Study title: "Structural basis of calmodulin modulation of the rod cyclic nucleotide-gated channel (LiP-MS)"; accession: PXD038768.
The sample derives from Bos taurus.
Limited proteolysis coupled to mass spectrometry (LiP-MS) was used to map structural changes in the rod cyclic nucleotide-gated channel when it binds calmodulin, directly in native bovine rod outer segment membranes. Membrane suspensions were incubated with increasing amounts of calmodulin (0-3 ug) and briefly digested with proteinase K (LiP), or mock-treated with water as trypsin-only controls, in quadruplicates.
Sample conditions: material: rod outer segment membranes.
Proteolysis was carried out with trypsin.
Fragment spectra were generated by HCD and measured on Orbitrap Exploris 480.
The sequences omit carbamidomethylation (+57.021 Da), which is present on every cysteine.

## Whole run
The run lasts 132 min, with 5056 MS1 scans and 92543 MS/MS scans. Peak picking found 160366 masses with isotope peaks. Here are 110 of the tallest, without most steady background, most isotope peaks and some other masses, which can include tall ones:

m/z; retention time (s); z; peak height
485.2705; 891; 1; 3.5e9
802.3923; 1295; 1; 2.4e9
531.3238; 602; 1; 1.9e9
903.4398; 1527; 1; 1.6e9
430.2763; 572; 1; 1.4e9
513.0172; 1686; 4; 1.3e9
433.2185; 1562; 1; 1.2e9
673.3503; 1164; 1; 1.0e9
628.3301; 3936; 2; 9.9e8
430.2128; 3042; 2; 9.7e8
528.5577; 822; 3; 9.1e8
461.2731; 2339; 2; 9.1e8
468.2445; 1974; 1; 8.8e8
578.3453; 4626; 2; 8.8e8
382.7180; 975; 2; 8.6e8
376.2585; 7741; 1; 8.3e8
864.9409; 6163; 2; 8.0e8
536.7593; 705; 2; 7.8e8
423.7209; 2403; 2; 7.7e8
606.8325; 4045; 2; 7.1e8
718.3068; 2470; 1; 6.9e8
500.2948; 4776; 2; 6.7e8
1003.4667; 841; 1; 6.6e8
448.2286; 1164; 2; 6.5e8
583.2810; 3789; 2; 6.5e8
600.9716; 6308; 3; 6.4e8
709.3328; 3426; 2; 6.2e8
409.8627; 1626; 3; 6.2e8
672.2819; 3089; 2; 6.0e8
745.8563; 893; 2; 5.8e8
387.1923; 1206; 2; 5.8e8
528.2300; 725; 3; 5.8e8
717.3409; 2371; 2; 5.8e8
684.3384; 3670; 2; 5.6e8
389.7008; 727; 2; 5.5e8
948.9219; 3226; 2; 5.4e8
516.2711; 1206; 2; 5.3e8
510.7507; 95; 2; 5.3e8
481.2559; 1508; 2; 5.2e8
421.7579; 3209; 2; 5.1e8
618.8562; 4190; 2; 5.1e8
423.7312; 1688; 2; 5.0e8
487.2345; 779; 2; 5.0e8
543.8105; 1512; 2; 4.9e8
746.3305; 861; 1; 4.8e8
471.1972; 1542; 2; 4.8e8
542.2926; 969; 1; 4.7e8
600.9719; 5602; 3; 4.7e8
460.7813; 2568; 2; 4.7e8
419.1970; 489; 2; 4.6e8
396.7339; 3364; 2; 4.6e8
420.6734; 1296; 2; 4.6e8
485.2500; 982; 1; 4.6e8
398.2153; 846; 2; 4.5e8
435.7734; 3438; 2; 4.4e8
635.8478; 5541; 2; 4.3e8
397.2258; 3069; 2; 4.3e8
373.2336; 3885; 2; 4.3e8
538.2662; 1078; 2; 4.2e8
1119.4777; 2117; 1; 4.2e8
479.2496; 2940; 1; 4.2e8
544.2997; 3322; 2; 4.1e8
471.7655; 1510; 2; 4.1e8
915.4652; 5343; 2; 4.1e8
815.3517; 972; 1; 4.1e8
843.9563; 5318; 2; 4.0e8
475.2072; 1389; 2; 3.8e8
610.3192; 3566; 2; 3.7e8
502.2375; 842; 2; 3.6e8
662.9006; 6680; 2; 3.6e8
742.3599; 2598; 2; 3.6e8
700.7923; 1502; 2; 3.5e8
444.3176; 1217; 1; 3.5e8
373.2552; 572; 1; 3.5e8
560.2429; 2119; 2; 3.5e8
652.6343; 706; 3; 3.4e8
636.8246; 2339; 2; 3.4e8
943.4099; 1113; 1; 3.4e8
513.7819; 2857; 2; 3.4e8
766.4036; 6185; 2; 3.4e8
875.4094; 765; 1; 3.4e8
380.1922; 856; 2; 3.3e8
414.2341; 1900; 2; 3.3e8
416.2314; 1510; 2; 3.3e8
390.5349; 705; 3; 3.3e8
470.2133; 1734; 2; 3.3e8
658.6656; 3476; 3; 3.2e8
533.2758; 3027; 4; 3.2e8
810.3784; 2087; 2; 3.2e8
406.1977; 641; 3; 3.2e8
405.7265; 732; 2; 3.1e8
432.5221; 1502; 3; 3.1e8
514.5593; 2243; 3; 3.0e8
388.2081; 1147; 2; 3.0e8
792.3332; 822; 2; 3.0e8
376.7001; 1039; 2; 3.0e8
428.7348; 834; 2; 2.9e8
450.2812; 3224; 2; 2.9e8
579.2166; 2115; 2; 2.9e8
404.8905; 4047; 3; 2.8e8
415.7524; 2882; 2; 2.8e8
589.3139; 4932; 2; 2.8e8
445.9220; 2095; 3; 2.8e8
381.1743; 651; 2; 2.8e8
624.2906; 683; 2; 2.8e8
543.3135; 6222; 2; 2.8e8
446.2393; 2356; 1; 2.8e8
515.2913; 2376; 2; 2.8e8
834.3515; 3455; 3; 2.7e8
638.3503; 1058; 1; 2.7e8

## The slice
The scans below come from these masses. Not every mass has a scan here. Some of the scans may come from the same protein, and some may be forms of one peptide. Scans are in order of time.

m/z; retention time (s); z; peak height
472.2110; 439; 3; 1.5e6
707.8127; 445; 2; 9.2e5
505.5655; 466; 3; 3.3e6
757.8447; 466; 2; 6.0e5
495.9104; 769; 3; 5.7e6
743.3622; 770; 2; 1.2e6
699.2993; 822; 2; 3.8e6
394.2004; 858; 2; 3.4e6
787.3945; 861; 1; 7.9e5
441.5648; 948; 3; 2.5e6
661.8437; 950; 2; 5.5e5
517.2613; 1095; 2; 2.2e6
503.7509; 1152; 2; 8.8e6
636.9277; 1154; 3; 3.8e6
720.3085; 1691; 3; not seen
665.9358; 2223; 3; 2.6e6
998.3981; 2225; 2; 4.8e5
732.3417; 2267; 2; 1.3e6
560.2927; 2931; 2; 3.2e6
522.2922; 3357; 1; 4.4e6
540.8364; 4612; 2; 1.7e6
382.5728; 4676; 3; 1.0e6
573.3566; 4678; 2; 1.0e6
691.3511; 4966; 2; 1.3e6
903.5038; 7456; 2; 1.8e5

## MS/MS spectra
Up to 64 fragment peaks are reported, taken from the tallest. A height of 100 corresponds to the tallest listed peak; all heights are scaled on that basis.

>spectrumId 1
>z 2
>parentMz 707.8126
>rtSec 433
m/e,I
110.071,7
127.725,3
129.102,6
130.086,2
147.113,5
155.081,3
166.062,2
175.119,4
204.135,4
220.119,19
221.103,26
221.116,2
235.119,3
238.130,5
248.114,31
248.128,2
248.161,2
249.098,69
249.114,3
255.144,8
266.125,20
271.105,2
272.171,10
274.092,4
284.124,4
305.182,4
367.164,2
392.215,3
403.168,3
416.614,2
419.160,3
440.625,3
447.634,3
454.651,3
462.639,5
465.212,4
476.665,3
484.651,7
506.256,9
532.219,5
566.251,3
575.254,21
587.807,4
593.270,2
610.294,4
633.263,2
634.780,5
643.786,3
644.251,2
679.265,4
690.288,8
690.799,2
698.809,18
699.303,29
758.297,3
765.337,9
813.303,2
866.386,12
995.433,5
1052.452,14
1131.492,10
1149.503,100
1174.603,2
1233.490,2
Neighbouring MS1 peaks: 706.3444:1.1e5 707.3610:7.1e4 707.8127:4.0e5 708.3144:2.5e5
Top hit: QHPGETGSDNSGTK
Confidence in the match: 0.99
Lower-ranked matches: -
Protein: Trans-golgi network protein 2 (F6RJ01)
Interpreted peaks:
- y1, 147.113
- y2, 248.161
- y3, 305.182
- y4, 392.215
- y5, 506.256
- y8, 765.337
- y9, 866.386
- y10, 995.433
- y11, 1052.452
- y12, 1149.503
- y12++, 575.254
- y13++, 643.786
- b2, 266.125
- y1-H2O, 129.102
- y1-NH3, 130.086
- y12-H2O, 1131.492
- y12-H2O++, 566.251
- y13-H2O++, 634.780
- b2-H2O, 248.114
- b2-NH3, 249.098
- b4-NH3, 403.168
- b5-NH3, 532.219
- b6-NH3, 633.263
- b7-NH3, 690.288
- a2, 238.130
- precursor-H2O++, 698.809
- precursor-NH3++, 699.303
- PG internal, 155.081
- HP internal, 235.119
- PGE internal, 284.124
- Imm-H, 110.071

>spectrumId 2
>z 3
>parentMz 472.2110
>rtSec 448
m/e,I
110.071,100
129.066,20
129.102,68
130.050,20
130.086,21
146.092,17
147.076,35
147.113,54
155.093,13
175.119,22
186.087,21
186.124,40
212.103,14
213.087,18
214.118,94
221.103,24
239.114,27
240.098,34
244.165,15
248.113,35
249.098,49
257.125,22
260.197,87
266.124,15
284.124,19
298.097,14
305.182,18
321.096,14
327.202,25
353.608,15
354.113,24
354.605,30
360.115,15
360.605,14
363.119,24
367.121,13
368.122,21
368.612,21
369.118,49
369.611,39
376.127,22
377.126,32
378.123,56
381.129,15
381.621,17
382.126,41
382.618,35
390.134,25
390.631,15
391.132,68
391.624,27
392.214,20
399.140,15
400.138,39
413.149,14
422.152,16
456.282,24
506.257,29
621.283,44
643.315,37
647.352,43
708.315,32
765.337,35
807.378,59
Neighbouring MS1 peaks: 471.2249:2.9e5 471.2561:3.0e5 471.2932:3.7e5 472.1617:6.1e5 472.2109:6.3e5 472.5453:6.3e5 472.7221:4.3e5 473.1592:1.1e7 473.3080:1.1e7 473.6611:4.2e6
The same neutral mass as scan 1, in a different charge state and at about the same time. Recurring here: that scan's b2, y1, y3, y4, y5 and y8.
Top hit: QHPGETGSDNSGTK
Confidence in the match: 0.99
Lower-ranked matches: -
Protein: Trans-golgi network protein 2 (F6RJ01)
Interpreted peaks:
- y1, 147.113
- y3, 305.182
- y4, 392.214
- y5, 506.257
- y6, 621.283
- y7, 708.315
- y8, 765.337
- b2, 266.124
- y1-H2O, 129.102
- y1-NH3, 130.086
- b2-H2O, 248.113
- b2-NH3, 249.098
- PGE internal, 284.124
- Imm-H, 110.071

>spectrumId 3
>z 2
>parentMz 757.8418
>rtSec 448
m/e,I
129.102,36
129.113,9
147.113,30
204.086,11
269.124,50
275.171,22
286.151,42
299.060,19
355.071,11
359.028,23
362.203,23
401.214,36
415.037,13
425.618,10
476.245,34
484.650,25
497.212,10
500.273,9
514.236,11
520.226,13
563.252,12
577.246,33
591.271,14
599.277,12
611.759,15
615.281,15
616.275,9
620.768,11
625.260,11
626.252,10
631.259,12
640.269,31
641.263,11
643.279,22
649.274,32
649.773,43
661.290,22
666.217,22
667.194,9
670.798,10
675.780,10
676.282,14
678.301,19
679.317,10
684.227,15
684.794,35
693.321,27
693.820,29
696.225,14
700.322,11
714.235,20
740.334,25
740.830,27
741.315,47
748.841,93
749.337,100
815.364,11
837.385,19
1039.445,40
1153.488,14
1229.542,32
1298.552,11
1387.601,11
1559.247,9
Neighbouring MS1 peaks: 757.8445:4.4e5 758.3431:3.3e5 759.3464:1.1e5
Top hit: ERPSETHSDNSGAK
Confidence in the match: 0.99
Lower-ranked matches: -
Protein: Trans-golgi network protein 2 (F6RJ01)
Interpreted peaks:
- y1, 147.113
- y3, 275.171
- y4, 362.203
- y5, 476.245
- y6, 591.271
- y7, 678.301
- y8, 815.364
- y12, 1229.542
- y13++, 693.321
- b2, 286.151
- b5, 599.277
- b6, 700.322
- b7, 837.385
- b9, 1039.445
- b9++, 520.226
- b10, 1153.488
- b10++, 577.246
- b11++, 620.768
- b12++, 649.274
- b13++, 684.794
- y1-H2O, 129.102
- b2-NH3, 269.124
- b11-H2O++, 611.759
- b12-H2O++, 640.269
- b13-H2O++, 675.780
- b13-NH3++, 676.282
- precursor-H2O++, 748.841
- precursor-NH3++, 749.337
- Imm-R, 129.113
- b12++ isotope, 649.773
- y13++ isotope, 693.820

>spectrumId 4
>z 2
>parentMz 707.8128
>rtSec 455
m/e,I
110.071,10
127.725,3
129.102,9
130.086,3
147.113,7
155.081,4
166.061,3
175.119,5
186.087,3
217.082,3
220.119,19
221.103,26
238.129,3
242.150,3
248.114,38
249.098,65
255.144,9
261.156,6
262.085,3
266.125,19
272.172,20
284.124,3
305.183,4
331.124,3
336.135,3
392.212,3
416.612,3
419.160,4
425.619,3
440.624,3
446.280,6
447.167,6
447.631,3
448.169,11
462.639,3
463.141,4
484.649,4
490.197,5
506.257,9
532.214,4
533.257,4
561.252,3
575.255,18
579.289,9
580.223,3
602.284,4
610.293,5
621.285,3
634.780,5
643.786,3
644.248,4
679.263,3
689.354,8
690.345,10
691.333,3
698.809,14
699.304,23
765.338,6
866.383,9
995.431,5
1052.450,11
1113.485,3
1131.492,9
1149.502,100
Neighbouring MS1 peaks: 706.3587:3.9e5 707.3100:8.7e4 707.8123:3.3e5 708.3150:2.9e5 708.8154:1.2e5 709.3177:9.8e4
Same neutral mass as scan 2, in a different charge state and at about the same time. Recurring here: scan 2's b2, y1, y3, y4, y5, y6 and y8.
Top hit: QHPGETGSDNSGTK
Confidence in the match: 0.99
Lower-ranked matches: -
Protein: Trans-golgi network protein 2 (F6RJ01)
Interpreted peaks:
- y1, 147.113
- y3, 305.183
- y4, 392.212
- y5, 506.257
- y6, 621.285
- y8, 765.338
- y9, 866.383
- y10, 995.431
- y11, 1052.450
- y12, 1149.502
- y12++, 575.255
- y13++, 643.786
- b2, 266.125
- y1-H2O, 129.102
- y1-NH3, 130.086
- y12-H2O, 1131.492
- y13-H2O++, 634.780
- b2-H2O, 248.114
- b2-NH3, 249.098
- b5-NH3, 532.214
- a2, 238.129
- precursor-H2O++, 698.809
- precursor-NH3++, 699.304
- PG internal, 155.081
- PGE internal, 284.124
- Imm-H, 110.071

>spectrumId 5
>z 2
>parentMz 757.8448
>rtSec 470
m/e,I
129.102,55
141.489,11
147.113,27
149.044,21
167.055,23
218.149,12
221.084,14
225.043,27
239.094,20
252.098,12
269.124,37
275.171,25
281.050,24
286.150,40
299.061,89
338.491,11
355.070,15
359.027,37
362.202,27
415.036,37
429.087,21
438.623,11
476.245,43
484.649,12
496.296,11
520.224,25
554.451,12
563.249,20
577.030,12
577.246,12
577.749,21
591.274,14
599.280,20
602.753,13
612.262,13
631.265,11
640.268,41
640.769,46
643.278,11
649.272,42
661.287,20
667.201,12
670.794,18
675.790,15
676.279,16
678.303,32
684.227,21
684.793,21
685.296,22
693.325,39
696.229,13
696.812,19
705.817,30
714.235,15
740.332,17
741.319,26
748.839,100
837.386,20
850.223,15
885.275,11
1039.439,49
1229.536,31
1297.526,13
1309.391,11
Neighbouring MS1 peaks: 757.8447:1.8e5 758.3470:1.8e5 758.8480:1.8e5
The same precursor as scan 3 and at about the same time. The peaks in common include that scan's y1, y3, y4, y5, y6, y7, y12 and y13++.
Top hit: ERPSETHSDNSGAK
Confidence in the match: 0.99
Lower-ranked matches: -
Protein: Trans-golgi network protein 2 (F6RJ01)
Interpreted peaks:
- y1, 147.113
- y2, 218.149
- y3, 275.171
- y4, 362.202
- y5, 476.245
- y6, 591.274
- y7, 678.303
- y12, 1229.536
- y13++, 693.325
- b2, 286.150
- b5, 599.280
- b7, 837.386
- b9, 1039.439
- b9++, 520.224
- b10++, 577.246
- b12, 1297.526
- b12++, 649.272
- b13++, 684.793
- y1-H2O, 129.102
- b2-NH3, 269.124
- b12-H2O++, 640.268
- b13-H2O++, 675.790
- b13-NH3++, 676.279
- precursor-H2O++, 748.839
- b12-H2O++ isotope, 640.769
- b13++ isotope, 685.296

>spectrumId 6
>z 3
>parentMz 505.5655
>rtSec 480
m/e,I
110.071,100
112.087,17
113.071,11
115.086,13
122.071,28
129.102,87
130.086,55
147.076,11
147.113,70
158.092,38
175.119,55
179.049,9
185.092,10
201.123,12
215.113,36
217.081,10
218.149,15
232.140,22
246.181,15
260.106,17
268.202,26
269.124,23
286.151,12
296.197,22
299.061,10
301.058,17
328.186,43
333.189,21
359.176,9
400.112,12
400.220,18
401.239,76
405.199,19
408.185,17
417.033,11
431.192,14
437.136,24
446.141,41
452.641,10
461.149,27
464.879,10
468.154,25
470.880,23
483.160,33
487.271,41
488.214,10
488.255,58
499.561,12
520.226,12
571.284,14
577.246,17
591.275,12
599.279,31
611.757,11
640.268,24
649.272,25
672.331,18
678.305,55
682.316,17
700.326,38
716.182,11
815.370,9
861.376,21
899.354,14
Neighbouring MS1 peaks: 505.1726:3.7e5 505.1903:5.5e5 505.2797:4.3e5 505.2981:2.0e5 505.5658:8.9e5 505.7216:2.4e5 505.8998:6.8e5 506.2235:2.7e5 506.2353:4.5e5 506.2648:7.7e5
Same neutral mass as scan 5, in a different charge state and at about the same time. Shared peaks include that scan's b5, b9++, b10++, b12++, y1, y2, y6 and y7.
Top hit: ERPSETHSDNSGAK
Confidence in the match: 0.99
Lower-ranked matches: -
Protein: Trans-golgi network protein 2 (F6RJ01)
Interpreted peaks:
- y1, 147.113
- y2, 218.149
- y6, 591.275
- y7, 678.305
- y8, 815.370
- y8++, 408.185
- b2, 286.151
- b5, 599.279
- b6, 700.326
- b9++, 520.226
- b10++, 577.246
- b12++, 649.272
- y1-H2O, 129.102
- y1-NH3, 130.086
- y2-NH3, 201.123
- b2-NH3, 269.124
- b6-H2O, 682.316
- b11-H2O++, 611.757
- b12-H2O++, 640.268
- a5, 571.284
- a6, 672.331
- precursor-H2O+++, 499.561
- Imm-H, 110.071
- Imm-R-NH3, 112.087

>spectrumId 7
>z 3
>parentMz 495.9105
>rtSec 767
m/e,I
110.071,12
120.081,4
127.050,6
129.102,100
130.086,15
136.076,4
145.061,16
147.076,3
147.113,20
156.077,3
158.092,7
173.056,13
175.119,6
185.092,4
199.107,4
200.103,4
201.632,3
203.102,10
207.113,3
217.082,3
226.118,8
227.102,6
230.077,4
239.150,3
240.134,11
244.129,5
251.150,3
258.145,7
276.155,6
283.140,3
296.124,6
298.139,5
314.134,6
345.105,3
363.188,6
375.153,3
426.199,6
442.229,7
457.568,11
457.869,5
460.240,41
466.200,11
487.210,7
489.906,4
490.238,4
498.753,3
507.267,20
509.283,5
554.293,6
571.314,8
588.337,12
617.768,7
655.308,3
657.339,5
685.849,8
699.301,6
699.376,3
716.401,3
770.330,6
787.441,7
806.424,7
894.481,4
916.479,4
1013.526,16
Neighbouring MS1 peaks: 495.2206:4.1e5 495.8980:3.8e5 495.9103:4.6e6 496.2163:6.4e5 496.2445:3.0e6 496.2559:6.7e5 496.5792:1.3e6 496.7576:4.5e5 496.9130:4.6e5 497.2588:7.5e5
Top hit: DGGDKPEAQKPSEK
Confidence in the match: 0.99
Lower-ranked matches: -
Protein: Hypoxia up-regulated protein 1 (HYOU1, A0A3Q1MJM1)
Interpreted peaks:
- y1, 147.113
- y2, 276.155
- y3, 363.188
- y4, 460.240
- y5, 588.337
- y8, 916.479
- y9, 1013.526
- y9++, 507.267
- y10++, 571.314
- y12++, 657.339
- y13++, 685.849
- y13+++, 457.568
- b2, 173.056
- b3, 230.077
- b4, 345.105
- b7, 699.301
- b8, 770.330
- y1-H2O, 129.102
- y1-NH3, 130.086
- y2-H2O, 258.145
- y4-H2O, 442.229
- y9-NH3++, 498.753
- a2, 145.061
- precursor-H2O+++, 489.906
- precursor-NH3+++, 490.238
- PS internal, 185.092
- PE-CO internal, 199.107
- AQ internal, 200.103
- SE internal, 217.082
- PE internal, 227.102
- DK internal, 244.129
- PSE-H2O internal, 296.124
- PEA internal, 298.139
- PSE internal, 314.134
- PEAQ internal, 426.199
- PEAQK internal, 554.293

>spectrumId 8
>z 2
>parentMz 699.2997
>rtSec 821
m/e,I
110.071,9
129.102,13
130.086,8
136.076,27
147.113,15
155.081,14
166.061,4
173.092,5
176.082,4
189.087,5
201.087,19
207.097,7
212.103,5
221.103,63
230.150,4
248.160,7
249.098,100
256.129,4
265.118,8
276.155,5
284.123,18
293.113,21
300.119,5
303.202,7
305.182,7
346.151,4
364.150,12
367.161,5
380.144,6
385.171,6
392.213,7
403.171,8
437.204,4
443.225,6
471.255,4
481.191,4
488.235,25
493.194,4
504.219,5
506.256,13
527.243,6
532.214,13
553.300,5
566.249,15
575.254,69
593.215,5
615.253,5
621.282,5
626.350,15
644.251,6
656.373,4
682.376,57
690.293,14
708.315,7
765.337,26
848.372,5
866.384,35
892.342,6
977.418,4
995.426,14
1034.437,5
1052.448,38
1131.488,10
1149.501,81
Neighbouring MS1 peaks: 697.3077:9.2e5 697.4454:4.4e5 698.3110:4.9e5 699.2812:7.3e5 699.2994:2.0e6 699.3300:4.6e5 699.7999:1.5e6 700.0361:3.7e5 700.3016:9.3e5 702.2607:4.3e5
Against scan 1, the neutral mass is about 17.03 Da lighter. Shared peaks include scan 1's y4, y5, y8, y9, y10, y11, y12 and y12++. Moved by the same mass: that scan's b2 to 249.098.
Top hit: (pyro)-QHPGETGSDNSGTK
Confidence in the match: 0.99
Lower-ranked matches: -
Protein: Trans-golgi network protein 2 (F6RJ01)
Interpreted peaks:
- y1, 147.113
- y2, 248.160
- y3, 305.182
- y4, 392.213
- y5, 506.256
- y6, 621.282
- y7, 708.315
- y8, 765.337
- y9, 866.384
- y10, 995.426
- y11, 1052.448
- y12, 1149.501
- y12++, 575.254
- b2, 249.098
- b3, 346.151
- b4, 403.171
- b5, 532.214
- b9, 892.342
- y1-H2O, 129.102
- y1-NH3, 130.086
- y2-H2O, 230.150
- y9-H2O, 848.372
- y10-H2O, 977.418
- y11-H2O, 1034.437
- y12-H2O, 1131.488
- y12-H2O++, 566.249
- b6-H2O, 615.253
- a2, 221.103
- a5, 504.219
- PG internal, 155.081
- PGE internal, 284.123
- PGET internal, 385.171
- Imm-H, 110.071

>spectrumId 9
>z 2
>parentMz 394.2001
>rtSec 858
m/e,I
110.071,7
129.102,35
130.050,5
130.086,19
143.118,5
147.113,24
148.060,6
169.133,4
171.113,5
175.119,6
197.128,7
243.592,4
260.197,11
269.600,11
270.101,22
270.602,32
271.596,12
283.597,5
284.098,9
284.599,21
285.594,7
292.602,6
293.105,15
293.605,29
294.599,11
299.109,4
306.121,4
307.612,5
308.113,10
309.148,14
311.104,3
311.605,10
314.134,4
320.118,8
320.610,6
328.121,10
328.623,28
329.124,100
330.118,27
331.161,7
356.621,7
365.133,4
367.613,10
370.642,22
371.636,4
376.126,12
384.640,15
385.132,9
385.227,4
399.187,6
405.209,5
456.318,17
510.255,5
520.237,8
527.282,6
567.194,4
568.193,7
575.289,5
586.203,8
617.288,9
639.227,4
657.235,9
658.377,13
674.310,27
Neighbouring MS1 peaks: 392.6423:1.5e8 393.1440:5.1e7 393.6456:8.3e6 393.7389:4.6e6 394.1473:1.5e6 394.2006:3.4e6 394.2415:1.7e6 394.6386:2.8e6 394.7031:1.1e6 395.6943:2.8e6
Top hit: IGPDNSGK
Confidence in the match: 0.99
Lower-ranked matches: -
Protein: Trans-golgi network protein 2 (F6RJ01)
Interpreted peaks:
- y1, 147.113
- y4, 405.209
- y5, 520.237
- y6, 617.288
- y6++, 309.148
- y7, 674.310
- b2, 171.113
- y1-H2O, 129.102
- y1-NH3, 130.086
- a2, 143.118

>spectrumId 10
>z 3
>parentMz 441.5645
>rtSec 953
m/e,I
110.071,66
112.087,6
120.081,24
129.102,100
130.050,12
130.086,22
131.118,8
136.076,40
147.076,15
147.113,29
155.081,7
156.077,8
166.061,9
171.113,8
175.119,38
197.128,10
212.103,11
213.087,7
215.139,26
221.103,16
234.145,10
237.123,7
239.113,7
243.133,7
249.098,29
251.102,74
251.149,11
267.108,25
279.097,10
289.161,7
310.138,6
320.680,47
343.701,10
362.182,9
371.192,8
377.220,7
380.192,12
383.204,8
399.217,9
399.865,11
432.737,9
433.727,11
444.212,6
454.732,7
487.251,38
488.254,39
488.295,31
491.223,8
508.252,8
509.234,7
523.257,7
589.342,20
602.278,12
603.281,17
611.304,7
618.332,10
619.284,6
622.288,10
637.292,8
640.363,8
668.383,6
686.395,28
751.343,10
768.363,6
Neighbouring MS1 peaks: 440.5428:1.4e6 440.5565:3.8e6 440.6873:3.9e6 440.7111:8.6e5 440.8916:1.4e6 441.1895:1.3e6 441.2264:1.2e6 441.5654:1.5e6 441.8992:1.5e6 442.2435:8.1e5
Top hit: EHLEQPTGQKR
Confidence in the match: 0.99
Lower-ranked matches: -
Protein: Hypoxia up-regulated protein 1 (HYOU1, A0A3Q1MJM1)
Interpreted peaks:
- y1, 175.119
- y4, 488.295
- y5, 589.342
- y6, 686.395
- y6++, 343.701
- b2, 267.108
- b3, 380.192
- b4, 509.234
- b5, 637.292
- y6-H2O, 668.383
- y7-NH3++, 399.217
- b2-H2O, 249.098
- b3-H2O, 362.182
- b4-H2O, 491.223
- b5-H2O, 619.284
- a2, 239.113
- LEQ internal, 371.192
- HLEQ internal, 508.252
- Imm-H, 110.071
- Imm-R-NH3, 112.087

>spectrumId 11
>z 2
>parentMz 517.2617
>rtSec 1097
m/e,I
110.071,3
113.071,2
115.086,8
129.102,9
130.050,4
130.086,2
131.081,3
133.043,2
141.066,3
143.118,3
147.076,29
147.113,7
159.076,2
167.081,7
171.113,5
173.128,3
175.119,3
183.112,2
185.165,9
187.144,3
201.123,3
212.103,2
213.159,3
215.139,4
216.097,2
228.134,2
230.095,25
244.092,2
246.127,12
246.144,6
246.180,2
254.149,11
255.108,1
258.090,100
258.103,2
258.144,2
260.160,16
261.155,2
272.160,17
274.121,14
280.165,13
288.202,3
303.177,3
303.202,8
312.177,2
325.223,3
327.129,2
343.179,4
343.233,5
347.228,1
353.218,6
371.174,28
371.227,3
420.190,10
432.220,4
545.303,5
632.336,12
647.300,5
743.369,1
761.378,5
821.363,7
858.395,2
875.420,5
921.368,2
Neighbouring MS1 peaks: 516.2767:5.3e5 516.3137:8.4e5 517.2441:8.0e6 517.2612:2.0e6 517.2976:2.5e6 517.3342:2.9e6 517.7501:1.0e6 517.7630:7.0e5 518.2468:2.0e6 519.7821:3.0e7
Top hit: LVSSPSSDNK
Confidence in the match: 0.90
Lower-ranked matches: -
Protein: Trans-golgi network protein 2 (F6RJ01)
Interpreted peaks:
- y1, 147.113
- y2, 261.155
- y6, 647.300
- y8, 821.363
- b2, 213.159
- y1-H2O, 129.102
- y1-NH3, 130.086
- a2, 185.165

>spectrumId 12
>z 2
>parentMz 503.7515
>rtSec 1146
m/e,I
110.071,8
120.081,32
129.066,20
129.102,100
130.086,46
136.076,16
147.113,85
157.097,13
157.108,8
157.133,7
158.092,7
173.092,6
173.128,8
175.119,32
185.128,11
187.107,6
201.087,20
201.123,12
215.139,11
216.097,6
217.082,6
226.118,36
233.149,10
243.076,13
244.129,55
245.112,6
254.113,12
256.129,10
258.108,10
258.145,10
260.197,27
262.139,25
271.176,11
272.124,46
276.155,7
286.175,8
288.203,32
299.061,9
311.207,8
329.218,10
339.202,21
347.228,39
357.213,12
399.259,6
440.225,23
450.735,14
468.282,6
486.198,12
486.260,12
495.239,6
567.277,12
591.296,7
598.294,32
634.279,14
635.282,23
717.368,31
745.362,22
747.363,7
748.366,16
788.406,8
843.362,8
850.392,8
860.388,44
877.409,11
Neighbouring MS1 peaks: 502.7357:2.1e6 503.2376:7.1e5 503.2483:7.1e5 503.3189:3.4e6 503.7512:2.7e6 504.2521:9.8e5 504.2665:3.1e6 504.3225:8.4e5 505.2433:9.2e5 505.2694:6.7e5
Top hit: RPADTGFDK
Confidence in the match: 0.99
Lower-ranked matches: -
Protein: Trans-golgi network protein 2 (F6RJ01)
Interpreted peaks:
- y1, 147.113
- y2, 262.139
- y5, 567.277
- y8, 850.392
- b4, 440.225
- b6, 598.294
- b7, 745.362
- b8, 860.388
- y1-H2O, 129.102
- y1-NH3, 130.086
- y2-H2O, 244.129
- y2-NH3, 245.112
- b8-NH3, 843.362
- a7, 717.368
- precursor-NH3++, 495.239
- Imm-F, 120.081

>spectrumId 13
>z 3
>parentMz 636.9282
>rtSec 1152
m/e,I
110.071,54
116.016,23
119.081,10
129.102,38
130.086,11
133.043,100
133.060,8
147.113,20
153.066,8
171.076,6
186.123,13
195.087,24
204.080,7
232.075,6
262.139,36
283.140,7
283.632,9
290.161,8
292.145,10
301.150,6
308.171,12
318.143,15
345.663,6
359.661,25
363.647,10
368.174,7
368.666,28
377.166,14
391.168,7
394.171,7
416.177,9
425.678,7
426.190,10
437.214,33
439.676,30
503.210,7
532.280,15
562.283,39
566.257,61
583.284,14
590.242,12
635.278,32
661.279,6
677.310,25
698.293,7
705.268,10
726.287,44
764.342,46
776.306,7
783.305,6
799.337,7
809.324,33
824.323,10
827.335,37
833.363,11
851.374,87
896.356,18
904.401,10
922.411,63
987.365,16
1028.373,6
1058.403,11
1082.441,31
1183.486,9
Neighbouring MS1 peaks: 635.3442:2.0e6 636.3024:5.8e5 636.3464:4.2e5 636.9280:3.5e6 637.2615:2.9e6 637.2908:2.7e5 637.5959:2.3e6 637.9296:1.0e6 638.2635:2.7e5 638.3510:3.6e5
Top hit: HGLEECTCASSDGKDDK
Confidence in the match: 0.99
Lower-ranked matches: -
Protein: Disintegrin and metalloproteinase domain-containing protein 10 (ADAM10, Q10741)
Interpreted peaks:
- y1, 147.113
- y2, 262.139
- y3, 377.166
- y5, 562.283
- y6, 677.310
- y7, 764.342
- y8, 851.374
- y8++, 426.190
- y9, 922.411
- y10, 1082.441
- y11, 1183.486
- b2, 195.087
- b3, 308.171
- b4, 437.214
- b5, 566.257
- b5++, 283.632
- b6, 726.287
- b6++, 363.647
- b7, 827.335
- b8, 987.365
- b9, 1058.403
- b15++, 824.323
- y1-H2O, 129.102
- y1-NH3, 130.086
- y8-H2O, 833.363
- y9-H2O, 904.401
- b3-H2O, 290.161
- b7-H2O, 809.324
- a6, 698.293
- a7, 799.337
- GK internal, 186.123
- CA-CO internal, 204.080
- CA internal, 232.075
- DGK internal, 301.150
- DGKD internal, 416.177
- Imm-H, 110.071
- Imm-C(cam), 133.043

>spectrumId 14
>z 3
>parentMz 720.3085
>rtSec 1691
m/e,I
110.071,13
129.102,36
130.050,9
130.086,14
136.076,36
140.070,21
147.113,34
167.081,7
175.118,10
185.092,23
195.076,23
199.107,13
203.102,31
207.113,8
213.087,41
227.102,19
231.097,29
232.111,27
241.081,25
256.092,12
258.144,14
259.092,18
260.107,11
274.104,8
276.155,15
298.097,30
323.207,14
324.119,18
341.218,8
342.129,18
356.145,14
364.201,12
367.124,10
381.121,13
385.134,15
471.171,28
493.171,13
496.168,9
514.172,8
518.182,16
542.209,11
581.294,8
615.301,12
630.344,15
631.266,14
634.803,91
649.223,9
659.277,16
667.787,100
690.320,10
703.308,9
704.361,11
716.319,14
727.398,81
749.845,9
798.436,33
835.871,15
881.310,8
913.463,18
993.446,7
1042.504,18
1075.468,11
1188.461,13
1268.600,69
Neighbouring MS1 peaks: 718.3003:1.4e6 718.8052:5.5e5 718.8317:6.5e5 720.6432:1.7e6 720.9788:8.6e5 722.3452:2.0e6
Top hit: ETEEGDTEPEEDAPPKEEK
Confidence in the match: 0.99
Lower-ranked matches: -
Protein: Trans-golgi network protein 2 (F6RJ01)
Interpreted peaks:
- y1, 147.113
- y2, 276.155
- y3++, 203.102
- y5, 630.344
- y6, 727.398
- y6++, 364.201
- y7, 798.436
- y8, 913.463
- y9, 1042.504
- y11, 1268.600
- y11++, 634.803
- y13++, 749.845
- y15++, 835.871
- b2, 231.097
- y1-H2O, 129.102
- y1-NH3, 130.086
- y2-H2O, 258.144
- y12-H2O++, 690.320
- b2-H2O, 213.087
- b3-H2O, 342.129
- b4-H2O, 471.171
- EP-CO internal, 199.107
- EP internal, 227.102
- EE-H2O internal, 241.081
- GDT-H2O internal, 256.092
- EE internal, 259.092
- GDT internal, 274.104
- PPK internal, 323.207
- EPE internal, 356.145
- PEEDA internal, 542.209
- PPKEE internal, 581.294

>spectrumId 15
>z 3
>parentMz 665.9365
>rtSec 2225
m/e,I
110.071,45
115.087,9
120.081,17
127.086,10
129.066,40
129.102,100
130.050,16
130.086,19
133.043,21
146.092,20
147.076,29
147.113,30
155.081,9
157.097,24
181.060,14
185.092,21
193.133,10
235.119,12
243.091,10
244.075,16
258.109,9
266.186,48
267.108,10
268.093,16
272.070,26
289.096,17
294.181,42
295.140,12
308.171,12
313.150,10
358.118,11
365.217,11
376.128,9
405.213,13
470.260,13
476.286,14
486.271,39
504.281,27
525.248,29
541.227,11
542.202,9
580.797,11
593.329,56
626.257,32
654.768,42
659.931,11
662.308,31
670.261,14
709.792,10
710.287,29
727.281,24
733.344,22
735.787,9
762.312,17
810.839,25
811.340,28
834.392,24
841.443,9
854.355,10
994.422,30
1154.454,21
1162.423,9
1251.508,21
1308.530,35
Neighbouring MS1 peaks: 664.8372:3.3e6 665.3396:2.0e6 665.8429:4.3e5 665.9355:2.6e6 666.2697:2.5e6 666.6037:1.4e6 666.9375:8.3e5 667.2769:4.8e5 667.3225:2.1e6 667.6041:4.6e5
Top hit: QCSPSQGPCCTAHCAFK
Confidence in the match: 0.99
Lower-ranked matches: -
Protein: Disintegrin and metalloproteinase domain-containing protein 10 (ADAM10, Q10741)
Interpreted peaks:
- y1, 147.113
- y2, 294.181
- y3, 365.217
- y4, 525.248
- y5, 662.308
- y6, 733.344
- y7, 834.392
- y8, 994.422
- y9, 1154.454
- y10, 1251.508
- y10++, 626.257
- y11, 1308.530
- y11++, 654.768
- y13++, 762.312
- y14++, 810.839
- y15++, 854.355
- b2, 289.096
- b3, 376.128
- y1-H2O, 129.102
- y1-NH3, 130.086
- y12-H2O++, 709.792
- y12-NH3++, 710.287
- b2-NH3, 272.070
- b3-H2O, 358.118
- b5-H2O, 542.202
- b6-H2O, 670.261
- b7-H2O, 727.281
- precursor-H2O+++, 659.931
- GP-CO internal, 127.086
- GP internal, 155.081
- SP-CO internal, 157.097
- SP internal, 185.092
- PSQ-H2O internal, 295.140
- PSQ internal, 313.150
- Imm-H, 110.071
- Imm-F, 120.081
- Imm-C(cam), 133.043
- y14++ isotope, 811.340

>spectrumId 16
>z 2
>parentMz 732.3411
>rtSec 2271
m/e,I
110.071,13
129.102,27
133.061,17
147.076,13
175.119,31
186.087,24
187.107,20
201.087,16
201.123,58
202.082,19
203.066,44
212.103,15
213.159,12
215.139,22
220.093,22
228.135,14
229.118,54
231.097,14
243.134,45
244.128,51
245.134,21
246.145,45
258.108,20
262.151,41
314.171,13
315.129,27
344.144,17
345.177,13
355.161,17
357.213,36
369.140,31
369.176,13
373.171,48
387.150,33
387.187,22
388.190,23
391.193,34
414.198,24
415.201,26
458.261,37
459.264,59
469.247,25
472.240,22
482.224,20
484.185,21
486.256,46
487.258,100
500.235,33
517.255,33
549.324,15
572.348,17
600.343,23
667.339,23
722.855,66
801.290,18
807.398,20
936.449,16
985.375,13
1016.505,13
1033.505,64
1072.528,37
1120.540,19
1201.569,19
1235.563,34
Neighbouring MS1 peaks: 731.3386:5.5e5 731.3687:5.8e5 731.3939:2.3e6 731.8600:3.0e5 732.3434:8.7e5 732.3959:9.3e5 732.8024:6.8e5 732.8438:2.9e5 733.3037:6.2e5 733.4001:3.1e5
Top hit: VEDSPEEESTLTK
Confidence in the match: 0.99
Lower-ranked matches: -
Protein: Hypoxia up-regulated protein 1 (HYOU1, A0A3Q1MJM1)
Interpreted peaks:
- y5, 549.324
- y8, 936.449
- y9, 1033.505
- y9++, 517.255
- y10, 1120.540
- y11, 1235.563
- b2, 229.118
- b3, 344.144
- y1-H2O, 129.102
- a2, 201.123

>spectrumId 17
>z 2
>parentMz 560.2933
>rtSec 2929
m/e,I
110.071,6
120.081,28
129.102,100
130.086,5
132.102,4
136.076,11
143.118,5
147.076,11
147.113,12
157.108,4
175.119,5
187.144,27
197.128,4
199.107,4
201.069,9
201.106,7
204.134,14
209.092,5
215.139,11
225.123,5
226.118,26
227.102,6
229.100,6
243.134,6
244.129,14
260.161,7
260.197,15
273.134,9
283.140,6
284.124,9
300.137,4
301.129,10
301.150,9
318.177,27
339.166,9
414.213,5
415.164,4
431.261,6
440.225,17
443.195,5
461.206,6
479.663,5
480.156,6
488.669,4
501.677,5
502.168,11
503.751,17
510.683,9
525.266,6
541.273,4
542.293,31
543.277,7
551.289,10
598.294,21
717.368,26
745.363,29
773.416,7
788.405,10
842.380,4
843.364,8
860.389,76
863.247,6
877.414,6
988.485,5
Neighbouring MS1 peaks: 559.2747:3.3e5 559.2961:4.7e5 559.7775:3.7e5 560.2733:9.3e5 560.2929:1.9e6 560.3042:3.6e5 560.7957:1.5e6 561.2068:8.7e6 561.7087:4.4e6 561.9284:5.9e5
Compared with scan 12, this peptide measures about 113.08 Da heavier. The peaks in common include scan 12's b4, b6, b7 and b8. Moved by the same mass: scan 12's y1 to 260.197 (y2 here).
Top hit: RPADTGFDKL
Confidence in the match: 0.99
Lower-ranked matches: -
Protein: Trans-golgi network protein 2 (F6RJ01)
Interpreted peaks:
- y1, 132.102
- y2, 260.197
- b4, 440.225
- b5, 541.273
- b6, 598.294
- b7, 745.363
- b8, 860.389
- b9, 988.485
- b8-H2O, 842.380
- b8-NH3, 843.364
- a7, 717.368
- precursor-H2O++, 551.289
- PAD internal, 284.124
- Imm-F, 120.081

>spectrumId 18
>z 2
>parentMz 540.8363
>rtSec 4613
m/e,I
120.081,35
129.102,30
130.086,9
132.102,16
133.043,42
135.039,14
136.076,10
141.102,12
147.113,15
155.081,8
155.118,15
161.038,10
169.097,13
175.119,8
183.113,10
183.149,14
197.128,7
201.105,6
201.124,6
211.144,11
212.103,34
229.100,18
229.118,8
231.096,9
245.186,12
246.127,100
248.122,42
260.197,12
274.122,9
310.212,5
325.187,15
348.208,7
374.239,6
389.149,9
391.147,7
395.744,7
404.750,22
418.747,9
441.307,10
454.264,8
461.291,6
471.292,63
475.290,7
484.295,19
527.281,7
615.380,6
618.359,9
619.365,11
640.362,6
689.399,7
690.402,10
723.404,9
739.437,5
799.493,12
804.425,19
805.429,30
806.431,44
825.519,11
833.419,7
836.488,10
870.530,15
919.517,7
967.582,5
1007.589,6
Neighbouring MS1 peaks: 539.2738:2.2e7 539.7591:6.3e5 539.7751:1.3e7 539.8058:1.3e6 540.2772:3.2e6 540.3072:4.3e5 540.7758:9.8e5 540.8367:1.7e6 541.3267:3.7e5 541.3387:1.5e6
Top hit: LPATEKPVLL
Confidence in the match: 0.99
Lower-ranked matches: -
Protein: Hypoxia up-regulated protein 1 (HYOU1, A0A3Q1MJM1)
Interpreted peaks:
- y1, 132.102
- y2, 245.186
- y4, 441.307
- y7, 799.493
- y8, 870.530
- y9, 967.582
- y9++, 484.295
- b2, 211.144
- b6, 640.362
- b8, 836.488
- b8++, 418.747
- b9++, 475.290
- a2, 183.149

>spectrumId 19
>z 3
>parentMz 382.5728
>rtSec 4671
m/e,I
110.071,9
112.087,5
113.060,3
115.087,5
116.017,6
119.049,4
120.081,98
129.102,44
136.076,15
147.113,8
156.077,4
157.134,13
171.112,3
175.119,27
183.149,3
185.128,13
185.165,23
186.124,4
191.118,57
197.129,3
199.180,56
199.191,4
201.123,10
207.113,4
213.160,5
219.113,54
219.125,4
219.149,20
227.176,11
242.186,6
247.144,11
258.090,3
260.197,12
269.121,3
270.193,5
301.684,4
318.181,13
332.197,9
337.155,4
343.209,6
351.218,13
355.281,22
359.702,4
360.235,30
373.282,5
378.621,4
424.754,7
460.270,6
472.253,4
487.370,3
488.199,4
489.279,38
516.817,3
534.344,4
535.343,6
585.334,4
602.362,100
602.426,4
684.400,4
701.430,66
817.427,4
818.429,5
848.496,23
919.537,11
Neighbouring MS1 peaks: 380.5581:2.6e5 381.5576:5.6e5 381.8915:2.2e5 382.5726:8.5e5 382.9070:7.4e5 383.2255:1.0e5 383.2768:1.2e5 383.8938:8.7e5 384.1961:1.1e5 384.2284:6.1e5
Top hit: IIAFVLEGKR
Confidence in the match: 0.99
Lower-ranked matches: -
Protein: Trans-golgi network protein 2 (F6RJ01)
Interpreted peaks:
- y1, 175.119
- y3, 360.235
- y4, 489.279
- y5, 602.362
- y5++, 301.684
- y6, 701.430
- y6++, 351.218
- y7, 848.496
- y7++, 424.754
- y8, 919.537
- y8++, 460.270
- y9++, 516.817
- b2, 227.176
- y3-NH3, 343.209
- y4-NH3, 472.253
- y5-NH3, 585.334
- y6-NH3, 684.400
- a2, 199.180
- IA-CO internal, 157.134
- IA internal, 185.128
- VL-CO internal, 185.165
- GK internal, 186.124
- AF-CO internal, 191.118
- VL internal, 213.160
- AF internal, 219.113
- FV-CO internal, 219.149
- FV internal, 247.144
- AFV internal, 318.181
- IAF internal, 332.197
- Imm-R-NH3, 112.087
- Imm-F, 120.081

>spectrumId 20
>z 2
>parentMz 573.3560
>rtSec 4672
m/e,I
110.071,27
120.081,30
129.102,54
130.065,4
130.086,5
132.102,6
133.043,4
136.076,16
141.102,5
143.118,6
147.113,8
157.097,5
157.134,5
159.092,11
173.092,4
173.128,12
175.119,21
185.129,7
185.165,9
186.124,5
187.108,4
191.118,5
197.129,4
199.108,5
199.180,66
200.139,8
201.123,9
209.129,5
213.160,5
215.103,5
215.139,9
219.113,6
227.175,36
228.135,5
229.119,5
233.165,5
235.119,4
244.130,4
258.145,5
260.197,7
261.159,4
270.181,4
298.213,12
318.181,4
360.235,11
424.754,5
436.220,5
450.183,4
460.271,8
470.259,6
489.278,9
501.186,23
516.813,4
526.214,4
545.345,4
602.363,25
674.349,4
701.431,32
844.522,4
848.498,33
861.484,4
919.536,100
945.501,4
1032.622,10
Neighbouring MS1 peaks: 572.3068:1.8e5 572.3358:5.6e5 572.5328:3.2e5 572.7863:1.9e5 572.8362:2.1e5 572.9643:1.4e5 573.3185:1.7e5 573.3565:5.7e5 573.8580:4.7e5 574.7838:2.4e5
The same neutral mass as scan 19, in a different charge state and at about the same time. Shared peaks include scan 19's y4, y5, y6, y7, y7++, y8, y8++ and y9++.
Top hit: IIAFVLEGKR
Confidence in the match: 0.99
Lower-ranked matches: -
Protein: Trans-golgi network protein 2 (F6RJ01)
Interpreted peaks:
- y1, 175.119
- y3, 360.235
- y4, 489.278
- y5, 602.363
- y6, 701.431
- y7, 848.498
- y7++, 424.754
- y8, 919.536
- y8++, 460.271
- y9, 1032.622
- y9++, 516.813
- b2, 227.175
- b3, 298.213
- a2, 199.180
- IA-CO internal, 157.134
- IA internal, 185.129
- VL-CO internal, 185.165
- GK internal, 186.124
- AF-CO internal, 191.118
- VL internal, 213.160
- AF internal, 219.113
- AFV internal, 318.181
- Imm-F, 120.081

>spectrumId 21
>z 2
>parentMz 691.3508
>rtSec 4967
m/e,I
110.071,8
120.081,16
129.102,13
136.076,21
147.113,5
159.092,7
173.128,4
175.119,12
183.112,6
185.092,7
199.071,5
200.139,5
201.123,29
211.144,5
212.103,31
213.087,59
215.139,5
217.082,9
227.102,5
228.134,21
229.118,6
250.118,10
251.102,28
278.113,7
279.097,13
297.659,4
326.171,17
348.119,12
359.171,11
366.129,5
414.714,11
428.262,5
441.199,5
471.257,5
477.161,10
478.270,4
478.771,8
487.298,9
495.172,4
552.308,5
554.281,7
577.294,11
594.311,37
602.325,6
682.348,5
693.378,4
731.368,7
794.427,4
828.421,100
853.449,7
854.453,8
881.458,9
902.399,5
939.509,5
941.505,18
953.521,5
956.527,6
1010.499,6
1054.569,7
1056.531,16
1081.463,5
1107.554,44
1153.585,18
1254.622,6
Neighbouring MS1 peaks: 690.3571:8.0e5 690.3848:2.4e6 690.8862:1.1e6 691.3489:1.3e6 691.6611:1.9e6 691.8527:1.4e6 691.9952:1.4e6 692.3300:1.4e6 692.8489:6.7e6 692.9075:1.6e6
Top hit: DLPDLPEDQLAR
Confidence in the match: 0.99
Lower-ranked matches: -
Protein: Hypoxia up-regulated protein 1 (HYOU1, A0A3Q1MJM1)
Interpreted peaks:
- y1, 175.119
- y4, 487.298
- y5, 602.325
- y6, 731.368
- y7, 828.421
- y7++, 414.714
- y8, 941.505
- y8++, 471.257
- y9, 1056.531
- y10, 1153.585
- y10++, 577.294
- b2, 229.118
- b3, 326.171
- b4, 441.199
- b5, 554.281
- a2, 201.123
- precursor-H2O++, 682.348

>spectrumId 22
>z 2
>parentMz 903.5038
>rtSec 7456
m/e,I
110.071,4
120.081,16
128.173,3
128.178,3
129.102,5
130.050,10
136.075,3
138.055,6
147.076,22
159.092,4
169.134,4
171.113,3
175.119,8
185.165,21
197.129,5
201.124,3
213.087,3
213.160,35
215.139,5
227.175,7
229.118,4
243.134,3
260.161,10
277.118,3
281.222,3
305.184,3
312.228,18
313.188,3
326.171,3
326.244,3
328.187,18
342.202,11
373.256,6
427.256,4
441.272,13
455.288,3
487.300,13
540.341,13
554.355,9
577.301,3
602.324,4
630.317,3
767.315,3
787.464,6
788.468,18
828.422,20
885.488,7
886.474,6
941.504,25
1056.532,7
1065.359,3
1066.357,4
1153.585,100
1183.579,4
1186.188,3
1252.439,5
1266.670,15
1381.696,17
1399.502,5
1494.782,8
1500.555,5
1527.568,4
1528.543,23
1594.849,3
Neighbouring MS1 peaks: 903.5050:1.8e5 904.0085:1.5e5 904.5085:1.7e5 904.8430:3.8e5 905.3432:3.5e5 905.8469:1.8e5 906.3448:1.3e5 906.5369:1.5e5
Against scan 21, this peptide measures about 424.31 Da heavier. Recurring here: scan 21's y1, y4, y5, y7, y8, y9, y10 and y10++.
Top hit: LVVLDLPDLPEDQLAR
Confidence in the match: 0.99
Lower-ranked matches: -
Protein: Hypoxia up-regulated protein 1 (HYOU1, A0A3Q1MJM1)
Interpreted peaks:
- y1, 175.119
- y4, 487.300
- y5, 602.324
- y7, 828.422
- y8, 941.504
- y9, 1056.532
- y10, 1153.585
- y10++, 577.301
- y11, 1266.670
- y12, 1381.696
- y13, 1494.782
- b2, 213.160
- b3, 312.228
- b5, 540.341
- a2, 185.165
- LD-CO internal, 201.124
- PD internal, 213.087
- LD internal, 229.118
- QLA internal, 313.188
- DLP internal, 326.171
- VLD internal, 328.187
- LDL internal, 342.202
- VVLD internal, 427.256
- VLDL internal, 441.272

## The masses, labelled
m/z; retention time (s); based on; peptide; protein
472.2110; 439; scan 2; QHPGETGSDNSGTK; Trans-golgi network protein 2 (F6RJ01)
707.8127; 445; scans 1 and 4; QHPGETGSDNSGTK; Trans-golgi network protein 2 (F6RJ01)
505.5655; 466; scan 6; ERPSETHSDNSGAK; Trans-golgi network protein 2 (F6RJ01)
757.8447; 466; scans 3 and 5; ERPSETHSDNSGAK; Trans-golgi network protein 2 (F6RJ01)
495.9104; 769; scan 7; DGGDKPEAQKPSEK; HYOU1
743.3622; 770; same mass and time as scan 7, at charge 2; DGGDKPEAQKPSEK; HYOU1
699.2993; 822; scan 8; (pyro)-QHPGETGSDNSGTK; Trans-golgi network protein 2 (F6RJ01)
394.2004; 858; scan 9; IGPDNSGK; Trans-golgi network protein 2 (F6RJ01)
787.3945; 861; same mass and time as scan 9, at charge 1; IGPDNSGK; Trans-golgi network protein 2 (F6RJ01)
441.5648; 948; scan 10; EHLEQPTGQKR; HYOU1
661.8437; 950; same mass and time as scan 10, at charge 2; EHLEQPTGQKR; HYOU1
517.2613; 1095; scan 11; LVSSPSSDNK; Trans-golgi network protein 2 (F6RJ01)
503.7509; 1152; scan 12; RPADTGFDK; Trans-golgi network protein 2 (F6RJ01)
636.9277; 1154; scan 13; HGLEECTCASSDGKDDK; ADAM10
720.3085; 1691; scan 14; ETEEGDTEPEEDAPPKEEK; Trans-golgi network protein 2 (F6RJ01)
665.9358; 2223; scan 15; QCSPSQGPCCTAHCAFK; ADAM10
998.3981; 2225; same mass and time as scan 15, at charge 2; QCSPSQGPCCTAHCAFK; ADAM10
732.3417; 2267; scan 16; VEDSPEEESTLTK; HYOU1
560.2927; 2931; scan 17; RPADTGFDKL; Trans-golgi network protein 2 (F6RJ01)
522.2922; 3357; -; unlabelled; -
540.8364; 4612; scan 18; LPATEKPVLL; HYOU1
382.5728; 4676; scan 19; IIAFVLEGKR; Trans-golgi network protein 2 (F6RJ01)
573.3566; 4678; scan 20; IIAFVLEGKR; Trans-golgi network protein 2 (F6RJ01)
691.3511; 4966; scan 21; DLPDLPEDQLAR; HYOU1
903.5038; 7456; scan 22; LVVLDLPDLPEDQLAR; HYOU1

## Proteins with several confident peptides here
- Scans 1, 2, 3, 4, 5, 6, 8, 9, 11, 12, 14, 17, 19 and 20: 8 peptides of Trans-golgi network protein 2 (F6RJ01). These scans cover residues 95-112, 116-143, 162-171, 223-241 and 305-314 of its 345 residues.
- Scans 7, 10, 16, 18, 21 and 22: 6 peptides of Hypoxia up-regulated protein 1 (HYOU1, A0A3Q1MJM1). These scans cover residues 611-623, 703-716, 750-765, 925-934 and 1032-1042 of its 1049 residues.
- Scans 13 and 15: 2 peptides of Disintegrin and metalloproteinase domain-containing protein 10 (ADAM10, Q10741). These scans cover residues 502-518 and 575-591 of its 748 residues.